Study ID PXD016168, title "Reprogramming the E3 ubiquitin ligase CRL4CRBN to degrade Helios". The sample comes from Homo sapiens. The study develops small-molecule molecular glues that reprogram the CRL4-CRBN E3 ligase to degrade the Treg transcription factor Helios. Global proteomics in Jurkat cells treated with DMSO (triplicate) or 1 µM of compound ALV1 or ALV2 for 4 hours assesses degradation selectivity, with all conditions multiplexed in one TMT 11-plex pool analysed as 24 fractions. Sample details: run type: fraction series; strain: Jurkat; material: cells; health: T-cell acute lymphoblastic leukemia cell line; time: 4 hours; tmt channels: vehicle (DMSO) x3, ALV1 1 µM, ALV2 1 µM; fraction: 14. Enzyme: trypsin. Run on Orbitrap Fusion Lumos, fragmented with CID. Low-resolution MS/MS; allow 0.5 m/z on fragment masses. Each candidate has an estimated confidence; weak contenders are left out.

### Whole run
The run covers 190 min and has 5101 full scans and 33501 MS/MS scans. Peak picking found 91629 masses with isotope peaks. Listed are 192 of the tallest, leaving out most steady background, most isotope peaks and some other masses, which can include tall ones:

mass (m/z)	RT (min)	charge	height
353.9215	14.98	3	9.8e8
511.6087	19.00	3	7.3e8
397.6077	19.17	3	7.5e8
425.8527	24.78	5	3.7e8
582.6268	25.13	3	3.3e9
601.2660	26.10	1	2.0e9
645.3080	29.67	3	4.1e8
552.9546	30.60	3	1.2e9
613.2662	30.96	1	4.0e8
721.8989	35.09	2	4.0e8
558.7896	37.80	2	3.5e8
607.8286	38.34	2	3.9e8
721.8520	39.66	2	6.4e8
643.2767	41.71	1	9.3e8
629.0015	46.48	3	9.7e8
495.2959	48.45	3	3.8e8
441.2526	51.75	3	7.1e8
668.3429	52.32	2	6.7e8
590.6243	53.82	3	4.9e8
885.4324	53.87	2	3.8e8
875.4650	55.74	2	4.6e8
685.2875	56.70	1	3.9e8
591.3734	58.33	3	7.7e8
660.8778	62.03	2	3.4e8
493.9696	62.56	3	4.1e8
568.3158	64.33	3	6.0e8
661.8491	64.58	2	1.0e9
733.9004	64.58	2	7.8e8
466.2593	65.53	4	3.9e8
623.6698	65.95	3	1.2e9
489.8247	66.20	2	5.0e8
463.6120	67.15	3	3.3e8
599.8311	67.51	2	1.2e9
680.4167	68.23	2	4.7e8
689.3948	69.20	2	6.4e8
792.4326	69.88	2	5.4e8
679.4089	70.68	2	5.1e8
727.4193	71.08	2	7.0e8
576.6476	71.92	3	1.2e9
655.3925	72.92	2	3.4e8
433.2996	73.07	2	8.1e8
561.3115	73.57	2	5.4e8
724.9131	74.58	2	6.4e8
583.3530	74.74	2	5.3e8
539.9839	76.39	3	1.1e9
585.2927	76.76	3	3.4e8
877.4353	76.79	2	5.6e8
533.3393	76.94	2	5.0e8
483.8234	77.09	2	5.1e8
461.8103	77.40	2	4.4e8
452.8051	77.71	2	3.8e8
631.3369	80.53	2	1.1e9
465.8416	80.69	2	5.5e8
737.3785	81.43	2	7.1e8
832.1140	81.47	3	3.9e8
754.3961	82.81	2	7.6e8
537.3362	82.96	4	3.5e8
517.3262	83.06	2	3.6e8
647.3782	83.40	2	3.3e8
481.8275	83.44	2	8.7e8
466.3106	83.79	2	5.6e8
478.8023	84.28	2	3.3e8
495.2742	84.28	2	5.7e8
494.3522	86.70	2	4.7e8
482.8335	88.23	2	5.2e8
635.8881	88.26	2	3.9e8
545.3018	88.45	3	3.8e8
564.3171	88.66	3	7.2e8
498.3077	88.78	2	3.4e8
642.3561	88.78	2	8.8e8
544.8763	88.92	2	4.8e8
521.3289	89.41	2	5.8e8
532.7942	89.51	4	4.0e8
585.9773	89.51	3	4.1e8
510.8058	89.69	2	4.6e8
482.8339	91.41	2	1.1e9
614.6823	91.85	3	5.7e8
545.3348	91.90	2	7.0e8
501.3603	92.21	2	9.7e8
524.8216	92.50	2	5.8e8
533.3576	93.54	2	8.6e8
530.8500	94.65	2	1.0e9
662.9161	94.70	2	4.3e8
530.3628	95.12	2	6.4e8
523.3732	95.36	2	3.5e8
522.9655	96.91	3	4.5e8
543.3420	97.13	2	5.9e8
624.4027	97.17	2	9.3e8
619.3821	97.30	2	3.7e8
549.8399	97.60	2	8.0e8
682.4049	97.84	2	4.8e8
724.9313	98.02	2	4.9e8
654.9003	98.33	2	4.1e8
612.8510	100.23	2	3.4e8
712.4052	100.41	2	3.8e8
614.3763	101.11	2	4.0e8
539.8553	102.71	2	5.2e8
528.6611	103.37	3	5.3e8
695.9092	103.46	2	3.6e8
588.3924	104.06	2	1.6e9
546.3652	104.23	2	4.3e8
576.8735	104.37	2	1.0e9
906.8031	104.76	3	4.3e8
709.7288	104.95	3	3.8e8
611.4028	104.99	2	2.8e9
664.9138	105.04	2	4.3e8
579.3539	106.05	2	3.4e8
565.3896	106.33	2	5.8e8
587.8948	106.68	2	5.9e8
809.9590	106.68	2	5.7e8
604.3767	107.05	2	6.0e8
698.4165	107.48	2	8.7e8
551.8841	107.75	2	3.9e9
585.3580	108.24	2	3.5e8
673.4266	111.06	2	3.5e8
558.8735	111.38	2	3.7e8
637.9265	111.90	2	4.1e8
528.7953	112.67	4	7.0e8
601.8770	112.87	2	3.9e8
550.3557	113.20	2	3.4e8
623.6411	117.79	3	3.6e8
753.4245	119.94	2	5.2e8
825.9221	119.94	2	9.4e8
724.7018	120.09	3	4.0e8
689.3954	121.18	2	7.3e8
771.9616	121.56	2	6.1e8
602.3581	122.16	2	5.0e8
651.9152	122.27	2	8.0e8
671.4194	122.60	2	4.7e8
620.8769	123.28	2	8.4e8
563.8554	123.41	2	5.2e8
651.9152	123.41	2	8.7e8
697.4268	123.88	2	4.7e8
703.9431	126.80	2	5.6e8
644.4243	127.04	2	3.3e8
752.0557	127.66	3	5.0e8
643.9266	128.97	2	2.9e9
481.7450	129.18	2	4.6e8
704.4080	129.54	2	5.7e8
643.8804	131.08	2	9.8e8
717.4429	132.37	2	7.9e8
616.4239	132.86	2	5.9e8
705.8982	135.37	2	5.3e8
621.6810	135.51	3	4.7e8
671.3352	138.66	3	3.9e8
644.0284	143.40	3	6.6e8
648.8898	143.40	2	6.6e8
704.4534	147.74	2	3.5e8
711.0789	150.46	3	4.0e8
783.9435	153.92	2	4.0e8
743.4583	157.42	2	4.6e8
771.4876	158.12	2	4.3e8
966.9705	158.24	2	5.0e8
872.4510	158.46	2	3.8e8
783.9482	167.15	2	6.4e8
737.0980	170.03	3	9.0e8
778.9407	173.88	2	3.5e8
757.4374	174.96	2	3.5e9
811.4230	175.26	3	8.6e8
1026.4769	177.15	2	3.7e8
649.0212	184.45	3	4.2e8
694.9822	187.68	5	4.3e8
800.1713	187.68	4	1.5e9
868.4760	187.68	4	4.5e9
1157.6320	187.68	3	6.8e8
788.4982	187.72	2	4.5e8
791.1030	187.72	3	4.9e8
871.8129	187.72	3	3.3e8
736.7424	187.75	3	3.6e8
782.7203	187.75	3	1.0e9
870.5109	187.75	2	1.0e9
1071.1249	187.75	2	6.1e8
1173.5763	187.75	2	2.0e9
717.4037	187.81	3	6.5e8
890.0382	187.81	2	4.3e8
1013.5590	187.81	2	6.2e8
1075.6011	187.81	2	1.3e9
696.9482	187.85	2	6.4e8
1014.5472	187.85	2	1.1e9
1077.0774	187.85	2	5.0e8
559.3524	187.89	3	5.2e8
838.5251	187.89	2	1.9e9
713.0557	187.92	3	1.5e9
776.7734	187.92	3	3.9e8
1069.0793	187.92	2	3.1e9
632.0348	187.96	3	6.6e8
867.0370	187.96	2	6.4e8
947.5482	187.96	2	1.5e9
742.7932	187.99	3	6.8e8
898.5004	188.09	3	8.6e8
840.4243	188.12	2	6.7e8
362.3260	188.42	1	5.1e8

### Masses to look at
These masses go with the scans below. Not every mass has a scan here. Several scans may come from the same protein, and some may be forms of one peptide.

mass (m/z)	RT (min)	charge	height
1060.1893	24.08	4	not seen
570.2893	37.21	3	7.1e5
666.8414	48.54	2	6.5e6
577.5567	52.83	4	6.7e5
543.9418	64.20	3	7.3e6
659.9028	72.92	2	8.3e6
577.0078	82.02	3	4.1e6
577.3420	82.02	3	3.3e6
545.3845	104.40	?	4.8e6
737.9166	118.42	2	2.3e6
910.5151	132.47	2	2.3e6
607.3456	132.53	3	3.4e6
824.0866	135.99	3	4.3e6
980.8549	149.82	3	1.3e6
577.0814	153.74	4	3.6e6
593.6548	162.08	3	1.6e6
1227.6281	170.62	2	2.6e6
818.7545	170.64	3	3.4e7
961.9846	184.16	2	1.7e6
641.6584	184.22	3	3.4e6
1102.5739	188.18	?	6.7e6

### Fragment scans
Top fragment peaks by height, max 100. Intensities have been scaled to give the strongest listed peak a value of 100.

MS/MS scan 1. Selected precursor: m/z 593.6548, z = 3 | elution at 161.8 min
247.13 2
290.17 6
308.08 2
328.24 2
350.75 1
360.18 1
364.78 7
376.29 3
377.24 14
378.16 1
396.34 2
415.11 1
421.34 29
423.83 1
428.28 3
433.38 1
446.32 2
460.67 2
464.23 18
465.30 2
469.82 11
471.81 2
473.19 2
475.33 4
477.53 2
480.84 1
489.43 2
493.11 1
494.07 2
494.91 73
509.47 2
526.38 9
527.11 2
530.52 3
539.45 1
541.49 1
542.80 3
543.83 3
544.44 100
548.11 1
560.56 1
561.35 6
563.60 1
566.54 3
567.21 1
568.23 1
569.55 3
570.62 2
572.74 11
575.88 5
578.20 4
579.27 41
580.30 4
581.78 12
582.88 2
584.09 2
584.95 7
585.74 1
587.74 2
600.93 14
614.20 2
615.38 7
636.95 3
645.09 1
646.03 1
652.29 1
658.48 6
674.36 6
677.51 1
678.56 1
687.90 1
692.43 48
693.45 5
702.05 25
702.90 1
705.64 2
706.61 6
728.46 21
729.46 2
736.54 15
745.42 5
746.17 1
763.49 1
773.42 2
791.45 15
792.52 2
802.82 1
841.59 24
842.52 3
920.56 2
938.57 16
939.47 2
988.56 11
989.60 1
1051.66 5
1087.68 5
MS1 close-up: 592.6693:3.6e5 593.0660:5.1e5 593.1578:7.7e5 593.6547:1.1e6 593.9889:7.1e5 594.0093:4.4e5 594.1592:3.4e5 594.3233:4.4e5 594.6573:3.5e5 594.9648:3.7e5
Call: [TMT6plex]-EGQAIIFVIDSSDR (99%)
From: ADP-ribosylation factor-like protein 6 (ARL6, Q9H0F7)
Annotated peaks: 290.17: y2 +DR | 377.24: y3 +S | 464.23: y4 +S | 579.27: y5 +D | 692.43: y6 +I | 791.45: y7 +V | 938.57: y8 +F | 469.82: y8^2+ | 1051.66: y9 +I | 615.38: b4 | 728.46: b5 +I | 841.59: b6 +I | 421.34: b6^2+ | 988.56: b7 +F | 494.91: b7^2+ | 1087.68: b8 +V | 600.93: b9^2+ +I | 658.48: b10^2+ +D | 745.42: b12^2+ +SS | 561.35: y5-H2O | 674.36: y6-H2O | 736.54: b12-H2O^2+ | 526.38: b3-H2O or y9^2+ | 544.44: b8^2+ or b3 | 702.05: b11^2+ or y13-H2O^2+ | 378.16: y3 isotope | 465.30: y4 isotope | 580.30: y5 isotope | 693.45: y6 isotope | 729.46: b5 isotope | 792.52: y7 isotope | 842.52: b6 isotope | 939.47: y8 isotope | 989.60: b7 isotope

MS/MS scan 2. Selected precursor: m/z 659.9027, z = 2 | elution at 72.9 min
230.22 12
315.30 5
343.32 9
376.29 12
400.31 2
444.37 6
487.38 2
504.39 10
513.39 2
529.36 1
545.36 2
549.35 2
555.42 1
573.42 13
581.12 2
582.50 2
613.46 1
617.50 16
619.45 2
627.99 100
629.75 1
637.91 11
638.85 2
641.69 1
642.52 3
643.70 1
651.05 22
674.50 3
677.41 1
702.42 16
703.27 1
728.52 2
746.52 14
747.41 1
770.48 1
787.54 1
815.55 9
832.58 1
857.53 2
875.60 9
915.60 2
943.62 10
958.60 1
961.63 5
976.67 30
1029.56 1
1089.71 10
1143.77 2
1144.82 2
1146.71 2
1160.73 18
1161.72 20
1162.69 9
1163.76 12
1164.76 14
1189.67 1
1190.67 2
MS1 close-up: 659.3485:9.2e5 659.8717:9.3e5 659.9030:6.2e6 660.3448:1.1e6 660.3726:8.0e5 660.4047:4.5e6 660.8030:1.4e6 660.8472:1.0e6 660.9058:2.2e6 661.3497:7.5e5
Call: [TMT6plex]-LTEELQK[TMT6plex] (90%); or [TMT6plex]-ITEELQK[TMT6plex] (10%)
From: Centriolin (CNTRL, Q7Z7A1) (or a close relative)
Annotated peaks, taking the likeliest candidate: 376.29: y1 +K[TMT6plex] | 504.39: y2 +Q | 617.50: y3 +L | 746.52: y4 +E | 875.60: y5 +E | 976.67: y6 +T | 343.32: b1 +[TMT6plex]-L | 444.37: b2 +T | 573.42: b3 +E | 702.42: b4 +E | 815.55: b5 +L | 943.62: b6 +Q | 487.38: y2-NH3 | 315.30: a1 | 545.36: a3 | 674.50: a4 | 651.05: precursor-H2O^2+ | 703.27: b4 isotope | 747.41: y4 isotope

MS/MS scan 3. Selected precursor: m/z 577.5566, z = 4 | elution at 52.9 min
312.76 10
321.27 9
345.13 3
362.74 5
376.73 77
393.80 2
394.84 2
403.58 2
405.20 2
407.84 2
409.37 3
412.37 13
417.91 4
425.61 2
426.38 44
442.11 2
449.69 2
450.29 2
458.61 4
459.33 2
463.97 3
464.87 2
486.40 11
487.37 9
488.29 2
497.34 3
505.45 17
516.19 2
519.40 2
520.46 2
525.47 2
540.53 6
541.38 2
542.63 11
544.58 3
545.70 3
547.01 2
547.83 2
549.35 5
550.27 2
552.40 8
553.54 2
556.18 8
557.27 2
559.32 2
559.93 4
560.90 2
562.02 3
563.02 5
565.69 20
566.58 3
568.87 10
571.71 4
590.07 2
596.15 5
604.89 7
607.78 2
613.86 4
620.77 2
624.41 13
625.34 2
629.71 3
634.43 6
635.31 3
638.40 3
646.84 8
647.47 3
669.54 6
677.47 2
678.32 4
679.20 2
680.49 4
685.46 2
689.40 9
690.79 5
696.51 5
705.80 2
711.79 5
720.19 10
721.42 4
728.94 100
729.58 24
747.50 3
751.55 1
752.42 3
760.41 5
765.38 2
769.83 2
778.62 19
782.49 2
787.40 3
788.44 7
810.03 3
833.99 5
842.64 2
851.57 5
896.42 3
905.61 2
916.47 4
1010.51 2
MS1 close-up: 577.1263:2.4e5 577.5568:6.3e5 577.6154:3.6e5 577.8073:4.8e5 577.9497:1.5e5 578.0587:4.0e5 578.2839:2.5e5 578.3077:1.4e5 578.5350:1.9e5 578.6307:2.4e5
Call: [TMT6plex]-TGVHQVPTENVQVHFTER (99%)
From: Calcyclin-binding protein (CACYBP, Q9HB71)
Annotated peaks: 405.20: y3 +TER | 552.40: y4 +F | 689.40: y5 +H | 788.44: y6 +V | 916.47: y7 +Q | 565.69: y9^2+ +NV | 728.94: y12^2+ +PTE | 486.40: y12^3+ | 778.62: y13^2+ +V | 624.41: b4 | 312.76: b4^2+ | 752.42: b5 +Q | 376.73: b5^2+ | 851.57: b6 +V | 426.38: b6^2+ | 646.84: b10^2+ | 760.41: b12^2+ +VQ | 810.03: b13^2+ +V | 553.54: y4 isotope | 625.34: b4 isotope

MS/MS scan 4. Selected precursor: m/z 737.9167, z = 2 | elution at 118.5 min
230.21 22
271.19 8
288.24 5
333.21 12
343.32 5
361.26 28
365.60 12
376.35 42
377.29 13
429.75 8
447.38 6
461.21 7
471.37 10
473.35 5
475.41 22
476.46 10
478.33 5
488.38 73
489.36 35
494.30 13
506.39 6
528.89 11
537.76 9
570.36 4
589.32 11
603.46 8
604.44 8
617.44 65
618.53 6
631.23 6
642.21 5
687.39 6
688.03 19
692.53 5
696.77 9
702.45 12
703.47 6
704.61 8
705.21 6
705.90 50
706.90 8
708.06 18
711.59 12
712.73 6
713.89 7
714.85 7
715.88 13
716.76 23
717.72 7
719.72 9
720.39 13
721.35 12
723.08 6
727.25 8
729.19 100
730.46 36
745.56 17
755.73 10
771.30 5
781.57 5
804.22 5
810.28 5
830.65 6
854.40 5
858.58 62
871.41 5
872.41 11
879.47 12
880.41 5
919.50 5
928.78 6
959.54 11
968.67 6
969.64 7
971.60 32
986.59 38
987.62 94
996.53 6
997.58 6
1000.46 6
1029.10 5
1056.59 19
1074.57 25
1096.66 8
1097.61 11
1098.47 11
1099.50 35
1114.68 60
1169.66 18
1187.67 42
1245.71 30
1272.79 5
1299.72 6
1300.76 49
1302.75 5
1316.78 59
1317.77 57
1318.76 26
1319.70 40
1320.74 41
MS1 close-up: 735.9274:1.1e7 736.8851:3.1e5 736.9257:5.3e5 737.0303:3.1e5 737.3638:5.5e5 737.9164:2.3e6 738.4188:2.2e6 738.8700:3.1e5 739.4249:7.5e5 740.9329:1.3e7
Call: [TMT6plex]-MQQLQESLLR (99%)
From: Sestrin-2 (SESN2, P58004)
Annotated peaks: 288.24: y2 +LR | 488.38: y4 +SL | 617.44: y5 +E | 745.56: y6 +Q | 858.58: y7 +L | 986.59: y8 +Q | 1114.68: y9 +Q | 361.26: b1 +[TMT6plex]-M | 730.46: b4 +QQL | 987.62: b6 +QE | 1074.57: b7 +S | 1187.67: b8 +L | 1300.76: b9 +L | 271.19: y2-NH3 | 968.67: y8-H2O | 1096.66: y9-H2O | 1097.61: y9-NH3 | 1056.59: b7-H2O | 1169.66: b8-H2O | 333.21: a1 | 589.32: a3 | 702.45: a4 | 959.54: a6 | 1272.79: a9 | 471.37: y4-NH3 or b2-H2O | 729.19: precursor-H2O^2+ | 618.53: y5 isotope

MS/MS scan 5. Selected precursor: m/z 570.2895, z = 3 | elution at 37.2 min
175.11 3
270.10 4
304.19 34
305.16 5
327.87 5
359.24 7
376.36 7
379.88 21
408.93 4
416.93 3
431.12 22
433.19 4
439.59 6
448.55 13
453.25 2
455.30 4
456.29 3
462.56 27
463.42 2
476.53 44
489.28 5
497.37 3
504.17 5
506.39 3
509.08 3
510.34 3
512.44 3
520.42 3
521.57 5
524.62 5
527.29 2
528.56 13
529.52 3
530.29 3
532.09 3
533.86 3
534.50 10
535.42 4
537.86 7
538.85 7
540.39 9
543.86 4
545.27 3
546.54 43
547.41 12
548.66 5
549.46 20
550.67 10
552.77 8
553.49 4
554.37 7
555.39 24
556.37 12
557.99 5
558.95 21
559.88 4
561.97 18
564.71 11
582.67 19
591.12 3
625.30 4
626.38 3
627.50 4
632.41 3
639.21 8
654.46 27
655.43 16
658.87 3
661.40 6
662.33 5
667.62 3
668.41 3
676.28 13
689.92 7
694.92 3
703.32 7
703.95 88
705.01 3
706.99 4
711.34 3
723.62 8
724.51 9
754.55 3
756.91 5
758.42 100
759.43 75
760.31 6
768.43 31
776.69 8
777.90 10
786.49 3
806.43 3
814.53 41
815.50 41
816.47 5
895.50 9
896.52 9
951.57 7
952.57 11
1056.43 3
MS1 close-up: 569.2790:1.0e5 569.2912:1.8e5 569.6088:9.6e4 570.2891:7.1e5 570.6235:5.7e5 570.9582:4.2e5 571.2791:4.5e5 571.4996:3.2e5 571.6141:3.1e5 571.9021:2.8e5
Call: [TMT6plex]-EPVVC[Carbamidomethyl]HPDLEER (99%)
From: Tether containing UBX domain for GLUT4 (ASPSCR1, Q9BZE9)
Annotated peaks: 175.11: y1 +R | 304.19: y2 +E | 433.19: y3 +E | 661.40: y5 +DL | 758.42: y6 +P | 379.88: y6^2+ | 895.50: y7 +H | 448.55: y7^2+ | 528.56: y8^2+ +C[Carbamidomethyl] | 676.28: y11^2+ +PVV | 359.24: b1 +[TMT6plex]-E | 555.39: b3 +PV | 654.46: b4 +V | 814.53: b5 +C[Carbamidomethyl] | 951.57: b6 +H | 476.53: b6^2+ | 582.67: b8^2+ +PD | 564.71: precursor-H2O^3+

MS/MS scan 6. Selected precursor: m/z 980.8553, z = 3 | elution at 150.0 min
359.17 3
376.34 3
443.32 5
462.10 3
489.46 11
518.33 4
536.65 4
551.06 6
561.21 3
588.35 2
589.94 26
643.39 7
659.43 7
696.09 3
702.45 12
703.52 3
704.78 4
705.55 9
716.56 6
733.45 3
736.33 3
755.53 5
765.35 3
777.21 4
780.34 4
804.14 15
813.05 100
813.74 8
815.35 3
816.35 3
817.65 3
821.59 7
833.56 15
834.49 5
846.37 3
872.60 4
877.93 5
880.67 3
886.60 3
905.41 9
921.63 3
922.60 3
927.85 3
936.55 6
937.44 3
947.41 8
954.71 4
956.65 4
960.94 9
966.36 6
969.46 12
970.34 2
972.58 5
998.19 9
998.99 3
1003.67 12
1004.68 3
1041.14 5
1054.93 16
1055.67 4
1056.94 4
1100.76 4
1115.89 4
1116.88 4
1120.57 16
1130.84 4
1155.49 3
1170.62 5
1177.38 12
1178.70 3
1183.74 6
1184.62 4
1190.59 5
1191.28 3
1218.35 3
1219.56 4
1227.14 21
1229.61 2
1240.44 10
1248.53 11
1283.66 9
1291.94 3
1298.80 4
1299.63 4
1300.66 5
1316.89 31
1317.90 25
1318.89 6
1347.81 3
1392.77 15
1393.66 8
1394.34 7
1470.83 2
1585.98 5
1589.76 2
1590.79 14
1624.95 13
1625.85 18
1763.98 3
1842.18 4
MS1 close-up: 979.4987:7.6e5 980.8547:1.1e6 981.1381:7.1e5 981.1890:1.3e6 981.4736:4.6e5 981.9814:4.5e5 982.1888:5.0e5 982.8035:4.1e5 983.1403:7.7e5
Call: [TMT6plex]-EK[TMT6plex]PSYDTETDPSEGLMNVLK[TMT6plex] (99%)
From: Calcyclin-binding protein (CACYBP, Q9HB71)
Annotated peaks: 376.34: y1 +K[TMT6plex] | 489.46: y2 +L | 588.35: y3 +V | 702.45: y4 +N | 833.56: y5 +M | 1003.67: y7 +GL | 1316.89: y10 +PSE | 1291.94: y19^2+ | 1178.70: b6 | 589.94: b6^2+ | 1624.95: b10 | 813.05: b10^2+ | 905.41: b12^2+ +PS | 969.46: b13^2+ +E | 998.19: b14^2+ +G | 1054.93: b15^2+ +L | 1177.38: b17^2+ +MN | 804.14: b10-H2O^2+ | 960.94: b13-H2O^2+ or b13-NH3^2+ | 703.52: y4 isotope | 834.49: y5 isotope | 1004.68: y7 isotope | 1317.90: y10 isotope

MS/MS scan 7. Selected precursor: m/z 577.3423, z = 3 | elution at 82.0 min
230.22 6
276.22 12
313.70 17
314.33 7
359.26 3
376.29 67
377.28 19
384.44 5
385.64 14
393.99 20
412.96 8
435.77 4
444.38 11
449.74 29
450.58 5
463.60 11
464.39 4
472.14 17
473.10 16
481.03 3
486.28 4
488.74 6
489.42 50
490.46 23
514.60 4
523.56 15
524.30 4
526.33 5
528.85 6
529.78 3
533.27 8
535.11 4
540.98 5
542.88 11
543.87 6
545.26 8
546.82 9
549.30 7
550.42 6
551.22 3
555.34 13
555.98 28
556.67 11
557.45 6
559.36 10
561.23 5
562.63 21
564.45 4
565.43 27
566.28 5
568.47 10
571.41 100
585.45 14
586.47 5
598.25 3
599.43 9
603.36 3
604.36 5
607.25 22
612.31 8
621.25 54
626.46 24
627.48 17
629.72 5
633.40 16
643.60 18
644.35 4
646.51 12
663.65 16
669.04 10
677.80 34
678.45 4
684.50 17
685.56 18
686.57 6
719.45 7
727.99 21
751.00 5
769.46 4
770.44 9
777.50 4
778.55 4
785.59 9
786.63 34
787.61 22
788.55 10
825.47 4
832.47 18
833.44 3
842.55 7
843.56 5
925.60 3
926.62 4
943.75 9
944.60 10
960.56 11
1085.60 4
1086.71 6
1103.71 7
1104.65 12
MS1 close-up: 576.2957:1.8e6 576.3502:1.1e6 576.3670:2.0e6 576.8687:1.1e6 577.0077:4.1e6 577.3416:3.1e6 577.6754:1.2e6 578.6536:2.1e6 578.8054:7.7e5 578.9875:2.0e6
Call: [TMT6plex]-EILVTGTC[Carbamidomethyl]HLK[TMT6plex] at M+1 (99%)
From: SRR1-like protein (SRRD, Q9UH36)
Annotated peaks: 376.29: y1 +K[TMT6plex] | 489.42: y2 +L | 626.46: y3 +H | 786.63: y4 +C[Carbamidomethyl] | 944.60: y6 +GT | 523.56: y7^2+ +T | 585.45: b3 +[TMT6plex]-EIL | 684.50: b4 +V | 785.59: b5 +T | 842.55: b6 +G | 943.75: b7 +T | 1103.71: b8 +C[Carbamidomethyl] | 621.25: b9^2+ +H | 677.80: b10^2+ +L | 769.46: y4-NH3 | 412.96: b6-H2O^2+ | 925.60: b7-H2O | 1085.60: b8-H2O | 444.38: a2 or y5^2+ | 571.41: precursor-H2O^3+ | 377.28: y1 isotope | 586.47: b3 isotope | 787.61: y4 isotope

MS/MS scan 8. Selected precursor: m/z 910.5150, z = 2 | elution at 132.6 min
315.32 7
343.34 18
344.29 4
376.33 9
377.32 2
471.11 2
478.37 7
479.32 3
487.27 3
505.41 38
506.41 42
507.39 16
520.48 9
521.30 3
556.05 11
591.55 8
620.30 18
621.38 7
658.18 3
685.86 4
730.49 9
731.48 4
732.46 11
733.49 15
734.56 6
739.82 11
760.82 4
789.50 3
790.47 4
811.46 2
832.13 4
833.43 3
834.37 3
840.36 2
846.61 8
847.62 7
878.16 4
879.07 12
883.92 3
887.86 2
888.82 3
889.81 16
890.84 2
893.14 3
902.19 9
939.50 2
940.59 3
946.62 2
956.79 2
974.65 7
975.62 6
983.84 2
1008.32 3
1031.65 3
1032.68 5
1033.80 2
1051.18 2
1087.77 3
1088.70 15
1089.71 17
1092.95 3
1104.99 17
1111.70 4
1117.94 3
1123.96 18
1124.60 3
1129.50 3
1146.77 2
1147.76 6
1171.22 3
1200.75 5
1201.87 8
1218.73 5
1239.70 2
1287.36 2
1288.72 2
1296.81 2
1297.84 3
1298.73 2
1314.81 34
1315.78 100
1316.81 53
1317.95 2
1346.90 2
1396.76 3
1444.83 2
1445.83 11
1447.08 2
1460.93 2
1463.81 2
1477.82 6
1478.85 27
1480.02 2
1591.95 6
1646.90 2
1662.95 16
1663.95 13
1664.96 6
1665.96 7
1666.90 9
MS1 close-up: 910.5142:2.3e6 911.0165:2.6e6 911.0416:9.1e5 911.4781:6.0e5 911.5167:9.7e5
Call: [TMT6plex]-LYPEGGQLLDEK[TMT6plex] (99%)
From: Sestrin-2 (SESN2, P58004)
Annotated peaks: 376.33: y1 +K[TMT6plex] | 505.41: y2 +E | 620.30: y3 +D | 733.49: y4 +L | 1031.65: y7 +GQL | 1088.70: y8 +G | 1314.81: y10 +PE | 1477.82: y11 +Y | 739.82: y11^2+ | 343.34: b1 +[TMT6plex]-L | 506.41: b2 +Y | 732.46: b4 +PE | 789.50: b5 +G | 1087.77: b8 +GQL | 1315.78: b10 +LD | 1444.83: b11 +E | 1296.81: y10-H2O | 730.49: y11-H2O^2+ | 315.32: a1 | 478.37: a2 | 377.32: y1 isotope | 507.39: b2 isotope | 621.38: y3 isotope | 734.56: y4 isotope | 1316.81: b10 isotope

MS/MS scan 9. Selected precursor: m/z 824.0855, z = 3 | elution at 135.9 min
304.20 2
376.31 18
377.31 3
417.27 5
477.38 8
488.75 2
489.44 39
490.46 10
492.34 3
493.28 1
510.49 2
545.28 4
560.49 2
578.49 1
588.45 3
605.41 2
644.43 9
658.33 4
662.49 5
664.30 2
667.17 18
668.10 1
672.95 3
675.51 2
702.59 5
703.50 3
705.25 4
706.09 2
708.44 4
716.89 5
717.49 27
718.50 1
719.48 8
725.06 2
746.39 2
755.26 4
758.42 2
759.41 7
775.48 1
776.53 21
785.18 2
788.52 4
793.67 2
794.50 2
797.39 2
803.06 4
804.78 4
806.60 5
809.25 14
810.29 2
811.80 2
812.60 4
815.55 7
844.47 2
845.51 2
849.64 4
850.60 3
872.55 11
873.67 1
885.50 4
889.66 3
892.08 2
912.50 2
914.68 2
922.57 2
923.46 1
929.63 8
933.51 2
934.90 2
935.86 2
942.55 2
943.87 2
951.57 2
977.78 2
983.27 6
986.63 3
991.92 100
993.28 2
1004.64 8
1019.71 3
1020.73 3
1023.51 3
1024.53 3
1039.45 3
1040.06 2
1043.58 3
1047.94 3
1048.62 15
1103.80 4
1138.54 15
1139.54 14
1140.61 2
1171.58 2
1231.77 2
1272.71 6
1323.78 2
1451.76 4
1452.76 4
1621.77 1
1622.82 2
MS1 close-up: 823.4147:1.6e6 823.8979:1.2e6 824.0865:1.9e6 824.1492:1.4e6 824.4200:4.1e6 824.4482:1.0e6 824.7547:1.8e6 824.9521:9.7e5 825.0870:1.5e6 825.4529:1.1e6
Compared with scan 6, the neutral mass is about 470.31 Da lighter. Recurring here: that scan's y1, y2, y3 and y4.
Call: [TMT6plex]-PSYDTETDPSEGLM[Oxidation]NVLK[TMT6plex] (99%)
From: Calcyclin-binding protein (CACYBP, Q9HB71)
Annotated peaks: 376.31: y1 +K[TMT6plex] | 489.44: y2 +L | 588.45: y3 +V | 702.59: y4 +N | 849.64: y5 +M[Oxidation] | 1019.71: y7 +GL | 667.17: y10^2+ +PSE | 1023.51: b7 | 1138.54: b8 +D | 1451.76: b11 +PSE | 991.92: b16^2+ | 717.49: b11-H2O^2+ | 377.31: y1 isotope | 490.46: y2 isotope | 703.50: y4 isotope | 850.60: y5 isotope | 1024.53: b7 isotope | 1452.76: b11 isotope

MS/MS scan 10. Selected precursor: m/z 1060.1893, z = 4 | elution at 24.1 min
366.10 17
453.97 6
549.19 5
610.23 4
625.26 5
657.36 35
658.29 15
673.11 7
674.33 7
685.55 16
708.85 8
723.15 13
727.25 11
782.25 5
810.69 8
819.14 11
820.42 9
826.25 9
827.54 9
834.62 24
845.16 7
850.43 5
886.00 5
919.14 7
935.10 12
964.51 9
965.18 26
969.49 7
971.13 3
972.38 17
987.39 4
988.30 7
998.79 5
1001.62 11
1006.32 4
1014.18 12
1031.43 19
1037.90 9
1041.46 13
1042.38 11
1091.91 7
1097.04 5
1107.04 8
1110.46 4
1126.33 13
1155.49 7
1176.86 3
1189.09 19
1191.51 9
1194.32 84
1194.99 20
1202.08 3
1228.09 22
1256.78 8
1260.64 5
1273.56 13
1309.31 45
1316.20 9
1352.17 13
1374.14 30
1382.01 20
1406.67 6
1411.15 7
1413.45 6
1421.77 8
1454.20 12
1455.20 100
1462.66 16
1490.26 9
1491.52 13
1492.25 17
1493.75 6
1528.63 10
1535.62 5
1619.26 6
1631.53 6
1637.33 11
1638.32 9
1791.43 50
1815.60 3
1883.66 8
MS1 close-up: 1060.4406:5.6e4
Call: unknown

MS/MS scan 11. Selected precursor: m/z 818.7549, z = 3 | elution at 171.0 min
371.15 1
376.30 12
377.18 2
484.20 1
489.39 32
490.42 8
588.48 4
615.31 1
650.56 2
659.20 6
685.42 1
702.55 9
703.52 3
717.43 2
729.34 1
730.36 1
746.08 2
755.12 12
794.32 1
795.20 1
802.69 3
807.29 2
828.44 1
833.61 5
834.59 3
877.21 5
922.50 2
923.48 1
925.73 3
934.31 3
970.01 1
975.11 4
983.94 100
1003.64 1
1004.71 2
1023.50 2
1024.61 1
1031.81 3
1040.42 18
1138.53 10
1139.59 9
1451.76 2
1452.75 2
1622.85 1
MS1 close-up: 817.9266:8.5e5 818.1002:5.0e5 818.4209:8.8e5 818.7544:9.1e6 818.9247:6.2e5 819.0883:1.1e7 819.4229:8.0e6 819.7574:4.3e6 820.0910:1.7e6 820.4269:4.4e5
Against scan 9, the neutral mass is about 15.99 Da lighter. Shared peaks include that scan's b7, b8, b11, y1, y2, y3 and y4. Moved by the same mass, divided by the ion's charge: scan 9's b16^2+ to 983.94, y5 to 833.61, y7 to 1003.64, y10^2+ to 659.20.
Call: [TMT6plex]-PSYDTETDPSEGLMNVLK[TMT6plex] (99%)
From: Calcyclin-binding protein (CACYBP, Q9HB71)
Annotated peaks: 376.30: y1 +K[TMT6plex] | 489.39: y2 +L | 588.48: y3 +V | 702.55: y4 +N | 833.61: y5 +M | 1003.64: y7 +GL | 659.20: y10^2+ +PSE | 922.50: b6 | 1023.50: b7 +T | 1138.53: b8 +D | 1451.76: b11 +PSE | 755.12: b12^2+ +G | 877.21: b14^2+ +LM | 983.94: b16^2+ +NV | 1040.42: b17^2+ +L | 717.43: b11-H2O^2+ | 377.18: y1 isotope | 490.42: y2 isotope | 703.52: y4 isotope | 834.59: y5 isotope | 923.48: b6 isotope | 1024.61: b7 isotope | 1139.59: b8 isotope | 1452.75: b11 isotope

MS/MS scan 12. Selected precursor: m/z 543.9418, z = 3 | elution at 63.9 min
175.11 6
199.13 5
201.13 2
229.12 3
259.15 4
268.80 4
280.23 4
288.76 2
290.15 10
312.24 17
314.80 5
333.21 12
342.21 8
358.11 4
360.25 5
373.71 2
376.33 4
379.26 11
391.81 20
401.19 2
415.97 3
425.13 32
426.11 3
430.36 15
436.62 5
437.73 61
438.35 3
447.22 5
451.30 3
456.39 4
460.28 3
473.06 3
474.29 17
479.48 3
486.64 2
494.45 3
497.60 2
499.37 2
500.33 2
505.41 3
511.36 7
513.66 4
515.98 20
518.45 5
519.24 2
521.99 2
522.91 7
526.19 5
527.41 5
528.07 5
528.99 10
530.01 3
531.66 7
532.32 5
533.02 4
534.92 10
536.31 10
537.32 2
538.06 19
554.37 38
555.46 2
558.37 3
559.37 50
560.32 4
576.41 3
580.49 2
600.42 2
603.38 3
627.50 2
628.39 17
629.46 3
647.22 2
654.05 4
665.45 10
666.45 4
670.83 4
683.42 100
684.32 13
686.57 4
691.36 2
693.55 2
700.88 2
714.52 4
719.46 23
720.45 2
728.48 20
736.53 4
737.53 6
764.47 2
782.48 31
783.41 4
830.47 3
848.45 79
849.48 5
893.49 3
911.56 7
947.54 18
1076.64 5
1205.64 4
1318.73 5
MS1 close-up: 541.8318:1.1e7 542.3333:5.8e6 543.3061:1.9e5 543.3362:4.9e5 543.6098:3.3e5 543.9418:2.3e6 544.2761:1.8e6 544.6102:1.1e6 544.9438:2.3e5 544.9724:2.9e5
Call: [TMT6plex]-SLEC[Carbamidomethyl]EVEELHR (99%)
From: Centriolin (CNTRL, Q7Z7A1)
Annotated peaks: 175.11: y1 +R | 312.24: y2 +H | 554.37: y4 +EL | 683.42: y5 +E | 342.21: y5^2+ | 782.48: y6 +V | 391.81: y6^2+ | 911.56: y7 +E | 456.39: y7^2+ | 430.36: b2 +[TMT6plex]-SL | 559.37: b3 +E | 719.46: b4 +C[Carbamidomethyl] | 848.45: b5 +E | 947.54: b6 +V | 474.29: b6^2+ | 1076.64: b7 +E | 1205.64: b8 +E | 603.38: b8^2+ | 1318.73: b9 +L | 728.48: b10^2+ +H | 665.45: y5-H2O | 333.21: y5-H2O^2+ | 830.47: b5-H2O | 425.13: b5^2+ or y3 | 536.31: y8^2+ or y4-H2O | 538.06: precursor-H2O^3+ | 555.46: y4 isotope | 560.32: b3 isotope | 666.45: y5-H2O isotope | 684.32: y5 isotope | 720.45: b4 isotope | 783.41: y6 isotope | 849.48: b5 isotope

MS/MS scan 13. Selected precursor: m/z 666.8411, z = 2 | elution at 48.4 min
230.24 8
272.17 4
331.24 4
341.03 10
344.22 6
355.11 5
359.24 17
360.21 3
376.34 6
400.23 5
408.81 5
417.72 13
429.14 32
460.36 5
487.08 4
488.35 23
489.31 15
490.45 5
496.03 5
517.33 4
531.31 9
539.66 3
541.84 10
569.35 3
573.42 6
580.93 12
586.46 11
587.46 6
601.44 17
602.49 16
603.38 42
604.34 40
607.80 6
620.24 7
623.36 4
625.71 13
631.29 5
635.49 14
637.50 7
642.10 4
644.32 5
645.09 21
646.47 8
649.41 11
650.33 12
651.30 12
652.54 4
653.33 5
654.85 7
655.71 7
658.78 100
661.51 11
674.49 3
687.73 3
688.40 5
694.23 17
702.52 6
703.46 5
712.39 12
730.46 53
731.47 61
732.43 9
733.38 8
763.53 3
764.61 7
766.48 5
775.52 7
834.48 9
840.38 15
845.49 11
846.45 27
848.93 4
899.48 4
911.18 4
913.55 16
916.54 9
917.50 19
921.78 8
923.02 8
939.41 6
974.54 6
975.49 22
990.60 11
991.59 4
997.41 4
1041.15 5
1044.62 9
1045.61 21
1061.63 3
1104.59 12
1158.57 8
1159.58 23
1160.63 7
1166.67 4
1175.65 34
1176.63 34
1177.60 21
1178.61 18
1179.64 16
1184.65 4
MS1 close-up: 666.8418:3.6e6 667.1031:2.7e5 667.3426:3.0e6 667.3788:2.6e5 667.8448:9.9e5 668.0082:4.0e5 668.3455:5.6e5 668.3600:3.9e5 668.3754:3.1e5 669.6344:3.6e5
Call: [TMT6plex]-EELEWQNR (99%)
From: E3 ubiquitin-protein ligase LRSAM1 (LRSAM1, Q6UWE0)
Annotated peaks: 603.38: y4 | 732.43: y5 +E | 845.49: y6 +L | 974.54: y7 +E | 359.24: b1 +[TMT6plex]-E | 488.35: b2 +E | 601.44: b3 +L | 730.46: b4 +E | 916.54: b5 +W | 1044.62: b6 +Q | 1158.57: b7 +N | 272.17: y2-NH3 | 400.23: y3-NH3 | 712.39: b4-H2O | 331.24: a1 | 460.36: a2 | 573.42: a3 | 658.78: precursor-NH3^2+ | 360.21: b1 isotope

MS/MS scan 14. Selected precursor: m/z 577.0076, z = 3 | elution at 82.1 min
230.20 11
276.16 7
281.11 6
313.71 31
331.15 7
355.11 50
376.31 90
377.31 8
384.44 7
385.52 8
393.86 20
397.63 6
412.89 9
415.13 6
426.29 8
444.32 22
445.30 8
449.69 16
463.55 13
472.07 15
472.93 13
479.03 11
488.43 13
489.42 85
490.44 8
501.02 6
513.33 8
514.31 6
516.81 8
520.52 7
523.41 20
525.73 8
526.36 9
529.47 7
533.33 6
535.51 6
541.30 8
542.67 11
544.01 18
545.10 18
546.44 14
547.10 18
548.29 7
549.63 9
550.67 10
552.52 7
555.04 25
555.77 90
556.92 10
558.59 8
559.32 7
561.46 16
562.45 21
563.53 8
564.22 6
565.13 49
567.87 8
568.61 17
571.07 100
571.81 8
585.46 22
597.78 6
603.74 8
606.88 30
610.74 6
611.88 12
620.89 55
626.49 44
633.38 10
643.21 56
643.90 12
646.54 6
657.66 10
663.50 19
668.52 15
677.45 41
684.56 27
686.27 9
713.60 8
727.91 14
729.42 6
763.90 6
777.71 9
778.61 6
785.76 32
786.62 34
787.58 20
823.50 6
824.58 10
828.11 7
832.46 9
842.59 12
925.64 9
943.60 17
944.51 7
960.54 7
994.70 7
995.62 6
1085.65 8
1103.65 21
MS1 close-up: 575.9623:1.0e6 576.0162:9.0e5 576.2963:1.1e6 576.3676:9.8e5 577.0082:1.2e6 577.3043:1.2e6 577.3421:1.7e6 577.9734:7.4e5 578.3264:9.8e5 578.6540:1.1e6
Call: [TMT6plex]-EILVTGTC[Carbamidomethyl]HLK[TMT6plex] (99%)
From: SRR1-like protein (SRRD, Q9UH36)
Annotated peaks: 376.31: y1 +K[TMT6plex] | 489.42: y2 +L | 626.49: y3 +H | 313.71: y3^2+ | 786.62: y4 +C[Carbamidomethyl] | 523.41: y7^2+ +TGT | 686.27: y10^2+ +ILV | 585.46: b3 +[TMT6plex]-EIL | 684.56: b4 +V | 842.59: b6 +TG | 943.60: b7 +T | 1103.65: b8 +C[Carbamidomethyl] | 552.52: b8^2+ | 620.89: b9^2+ +H | 677.45: b10^2+ +L | 824.58: b6-H2O | 412.89: b6-H2O^2+ | 925.64: b7-H2O | 1085.65: b8-H2O | 611.88: b9-H2O^2+ | 668.52: b10-H2O^2+ | 444.32: y5^2+ or a2 | 571.07: precursor-H2O^3+ | 377.31: y1 isotope | 490.44: y2 isotope | 787.58: y4 isotope

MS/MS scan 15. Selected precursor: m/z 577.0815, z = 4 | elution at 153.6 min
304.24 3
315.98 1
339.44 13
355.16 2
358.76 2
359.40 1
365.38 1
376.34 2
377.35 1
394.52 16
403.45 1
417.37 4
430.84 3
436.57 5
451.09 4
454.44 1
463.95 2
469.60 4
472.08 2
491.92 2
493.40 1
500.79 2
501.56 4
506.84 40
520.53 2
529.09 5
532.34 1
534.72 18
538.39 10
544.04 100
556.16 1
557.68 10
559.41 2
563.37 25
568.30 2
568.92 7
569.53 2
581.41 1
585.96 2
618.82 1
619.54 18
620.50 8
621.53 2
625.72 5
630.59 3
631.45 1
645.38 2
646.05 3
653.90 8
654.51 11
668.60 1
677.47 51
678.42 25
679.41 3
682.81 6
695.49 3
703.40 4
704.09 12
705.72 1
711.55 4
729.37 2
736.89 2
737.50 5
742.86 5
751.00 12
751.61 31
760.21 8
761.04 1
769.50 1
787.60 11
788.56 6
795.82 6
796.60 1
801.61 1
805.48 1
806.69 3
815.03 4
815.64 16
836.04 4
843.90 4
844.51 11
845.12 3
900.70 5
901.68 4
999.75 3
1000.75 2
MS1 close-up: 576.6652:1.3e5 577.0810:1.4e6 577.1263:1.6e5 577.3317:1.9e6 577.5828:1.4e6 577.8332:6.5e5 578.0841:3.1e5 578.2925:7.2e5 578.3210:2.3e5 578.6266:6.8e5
Call: [TMT6plex]-YLLPAIVHINHQPYLER (99%)
From: Probable ATP-dependent RNA helicase DDX17 (DDX17, Q92841)
Annotated peaks: 304.24: y2 +ER | 417.37: y3 +L | 677.47: y5 +PY | 339.44: y5^2+ | 529.09: y8^2+ +NHQ | 653.90: y10^2+ +HI | 760.21: y12^2+ +IV | 619.54: b3 +[TMT6plex]-YLL | 787.60: b5 +PA | 999.75: b7 +IV | 568.92: b8^2+ +H | 625.72: b9^2+ +I | 815.03: b12^2+ +NHQ | 544.04: b12^3+ | 394.52: b5^2+ or y6-H2O^2+ | 563.37: y4-NH3 or y14^3+ | 751.00: b11^2+ or y12-H2O^2+ | 620.50: b3 isotope | 678.42: y5 isotope

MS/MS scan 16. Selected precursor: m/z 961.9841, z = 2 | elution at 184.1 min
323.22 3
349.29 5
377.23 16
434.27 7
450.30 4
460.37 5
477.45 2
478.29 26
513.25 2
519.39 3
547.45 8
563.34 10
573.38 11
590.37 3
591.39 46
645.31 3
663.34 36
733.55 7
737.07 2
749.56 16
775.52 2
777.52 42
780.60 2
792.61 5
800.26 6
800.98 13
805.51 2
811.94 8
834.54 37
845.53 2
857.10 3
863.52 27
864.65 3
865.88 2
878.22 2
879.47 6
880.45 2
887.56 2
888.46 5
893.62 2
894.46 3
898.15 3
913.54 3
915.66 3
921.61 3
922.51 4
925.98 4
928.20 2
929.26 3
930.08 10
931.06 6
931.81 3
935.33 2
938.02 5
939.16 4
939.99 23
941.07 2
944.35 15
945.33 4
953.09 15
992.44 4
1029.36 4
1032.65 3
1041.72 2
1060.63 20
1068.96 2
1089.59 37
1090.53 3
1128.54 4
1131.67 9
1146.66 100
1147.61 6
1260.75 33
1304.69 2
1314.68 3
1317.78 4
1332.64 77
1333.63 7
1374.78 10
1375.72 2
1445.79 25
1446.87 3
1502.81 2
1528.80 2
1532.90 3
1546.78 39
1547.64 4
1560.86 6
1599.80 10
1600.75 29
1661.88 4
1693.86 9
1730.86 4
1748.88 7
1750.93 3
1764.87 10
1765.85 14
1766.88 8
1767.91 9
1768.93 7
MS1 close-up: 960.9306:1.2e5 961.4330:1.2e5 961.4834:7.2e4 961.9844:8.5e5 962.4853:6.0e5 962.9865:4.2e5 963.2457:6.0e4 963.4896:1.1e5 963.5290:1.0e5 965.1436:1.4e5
Call: [TMT6plex]-FTLWGPEAEGGWTSR (99%)
From: Transcriptional adapter 2-beta (TADA2B, Q86TJ2)
Annotated peaks: 663.34: y6 | 863.52: y8 +AE | 992.44: y9 +E | 1089.59: y10 +P | 1146.66: y11 +G | 1332.64: y12 +W | 1445.79: y13 +L | 1546.78: y14 +T | 377.23: b1 +[TMT6plex]-F | 478.29: b2 +T | 591.39: b3 +L | 777.52: b4 +W | 834.54: b5 +G | 1060.63: b7 +PE | 1131.67: b8 +A | 1260.75: b9 +E | 1317.78: b10 +G | 1374.78: b11 +G | 1560.86: b12 +W | 1661.88: b13 +T | 1748.88: b14 +S | 645.31: y6-H2O | 845.53: y8-H2O | 1128.54: y11-H2O | 1314.68: y12-H2O | 1528.80: y14-H2O | 460.37: b2-H2O | 573.38: b3-H2O | 913.54: b6-H2O | 1730.86: b14-H2O | 349.29: a1 | 450.30: a2 | 563.34: a3 | 749.56: a4 | 1032.65: a7 | 953.09: precursor-H2O^2+ | 864.65: y8 isotope | 1090.53: y10 isotope | 1147.61: y11 isotope | 1333.63: y12 isotope | 1375.72: b11 isotope | 1446.87: y13 isotope | 1547.64: y14 isotope

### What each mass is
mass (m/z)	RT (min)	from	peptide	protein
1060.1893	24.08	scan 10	not assigned	-
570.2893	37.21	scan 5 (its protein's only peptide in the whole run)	[TMT6plex]-EPVVC[Carbamidomethyl]HPDLEER	ASPSCR1 (rests on one peptide)
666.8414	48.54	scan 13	[TMT6plex]-EELEWQNR	LRSAM1
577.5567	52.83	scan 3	[TMT6plex]-TGVHQVPTENVQVHFTER	CACYBP
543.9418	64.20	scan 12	[TMT6plex]-SLEC[Carbamidomethyl]EVEELHR	CNTRL
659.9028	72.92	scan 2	[TMT6plex]-LTEELQK[TMT6plex]	CNTRL (or a close relative)
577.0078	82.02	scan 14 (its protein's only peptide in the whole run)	[TMT6plex]-EILVTGTC[Carbamidomethyl]HLK[TMT6plex]	SRRD (rests on one peptide)
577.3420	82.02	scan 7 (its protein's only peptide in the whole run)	[TMT6plex]-EILVTGTC[Carbamidomethyl]HLK[TMT6plex] at M+1	SRRD (rests on one peptide)
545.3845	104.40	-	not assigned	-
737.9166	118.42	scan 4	[TMT6plex]-MQQLQESLLR	SESN2
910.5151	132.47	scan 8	[TMT6plex]-LYPEGGQLLDEK[TMT6plex]	SESN2
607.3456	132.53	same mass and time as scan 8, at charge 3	[TMT6plex]-LYPEGGQLLDEK[TMT6plex]	SESN2
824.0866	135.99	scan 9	[TMT6plex]-PSYDTETDPSEGLM[Oxidation]NVLK[TMT6plex]	CACYBP
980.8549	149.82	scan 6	[TMT6plex]-EK[TMT6plex]PSYDTETDPSEGLMNVLK[TMT6plex]	CACYBP
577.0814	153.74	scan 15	[TMT6plex]-YLLPAIVHINHQPYLER	DDX17
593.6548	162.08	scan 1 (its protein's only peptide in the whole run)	[TMT6plex]-EGQAIIFVIDSSDR	ARL6 (rests on one peptide)
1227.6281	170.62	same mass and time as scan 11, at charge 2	[TMT6plex]-PSYDTETDPSEGLMNVLK[TMT6plex]	CACYBP
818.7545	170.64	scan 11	[TMT6plex]-PSYDTETDPSEGLMNVLK[TMT6plex]	CACYBP
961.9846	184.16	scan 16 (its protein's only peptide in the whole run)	[TMT6plex]-FTLWGPEAEGGWTSR	TADA2B (rests on one peptide)
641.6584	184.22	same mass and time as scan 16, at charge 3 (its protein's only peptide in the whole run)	[TMT6plex]-FTLWGPEAEGGWTSR	TADA2B (rests on one peptide)
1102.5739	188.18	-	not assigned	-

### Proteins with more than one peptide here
- Scans 2 and 12: 2 peptides of Centriolin (CNTRL, Q7Z7A1). These scans cover residues 1372-1382 and 1543-1549 of its 2325 residues. 1 of the peptides could also come from a close relative.
- Scans 3, 6, 9 and 11: 3 peptides of Calcyclin-binding protein (CACYBP, Q9HB71). These scans cover residues 94-111 and 177-196 of its 228 residues.
- Scans 4 and 8: 2 peptides of Sestrin-2 (SESN2, P58004). These scans cover residues 265-274 and 355-366 of its 480 residues.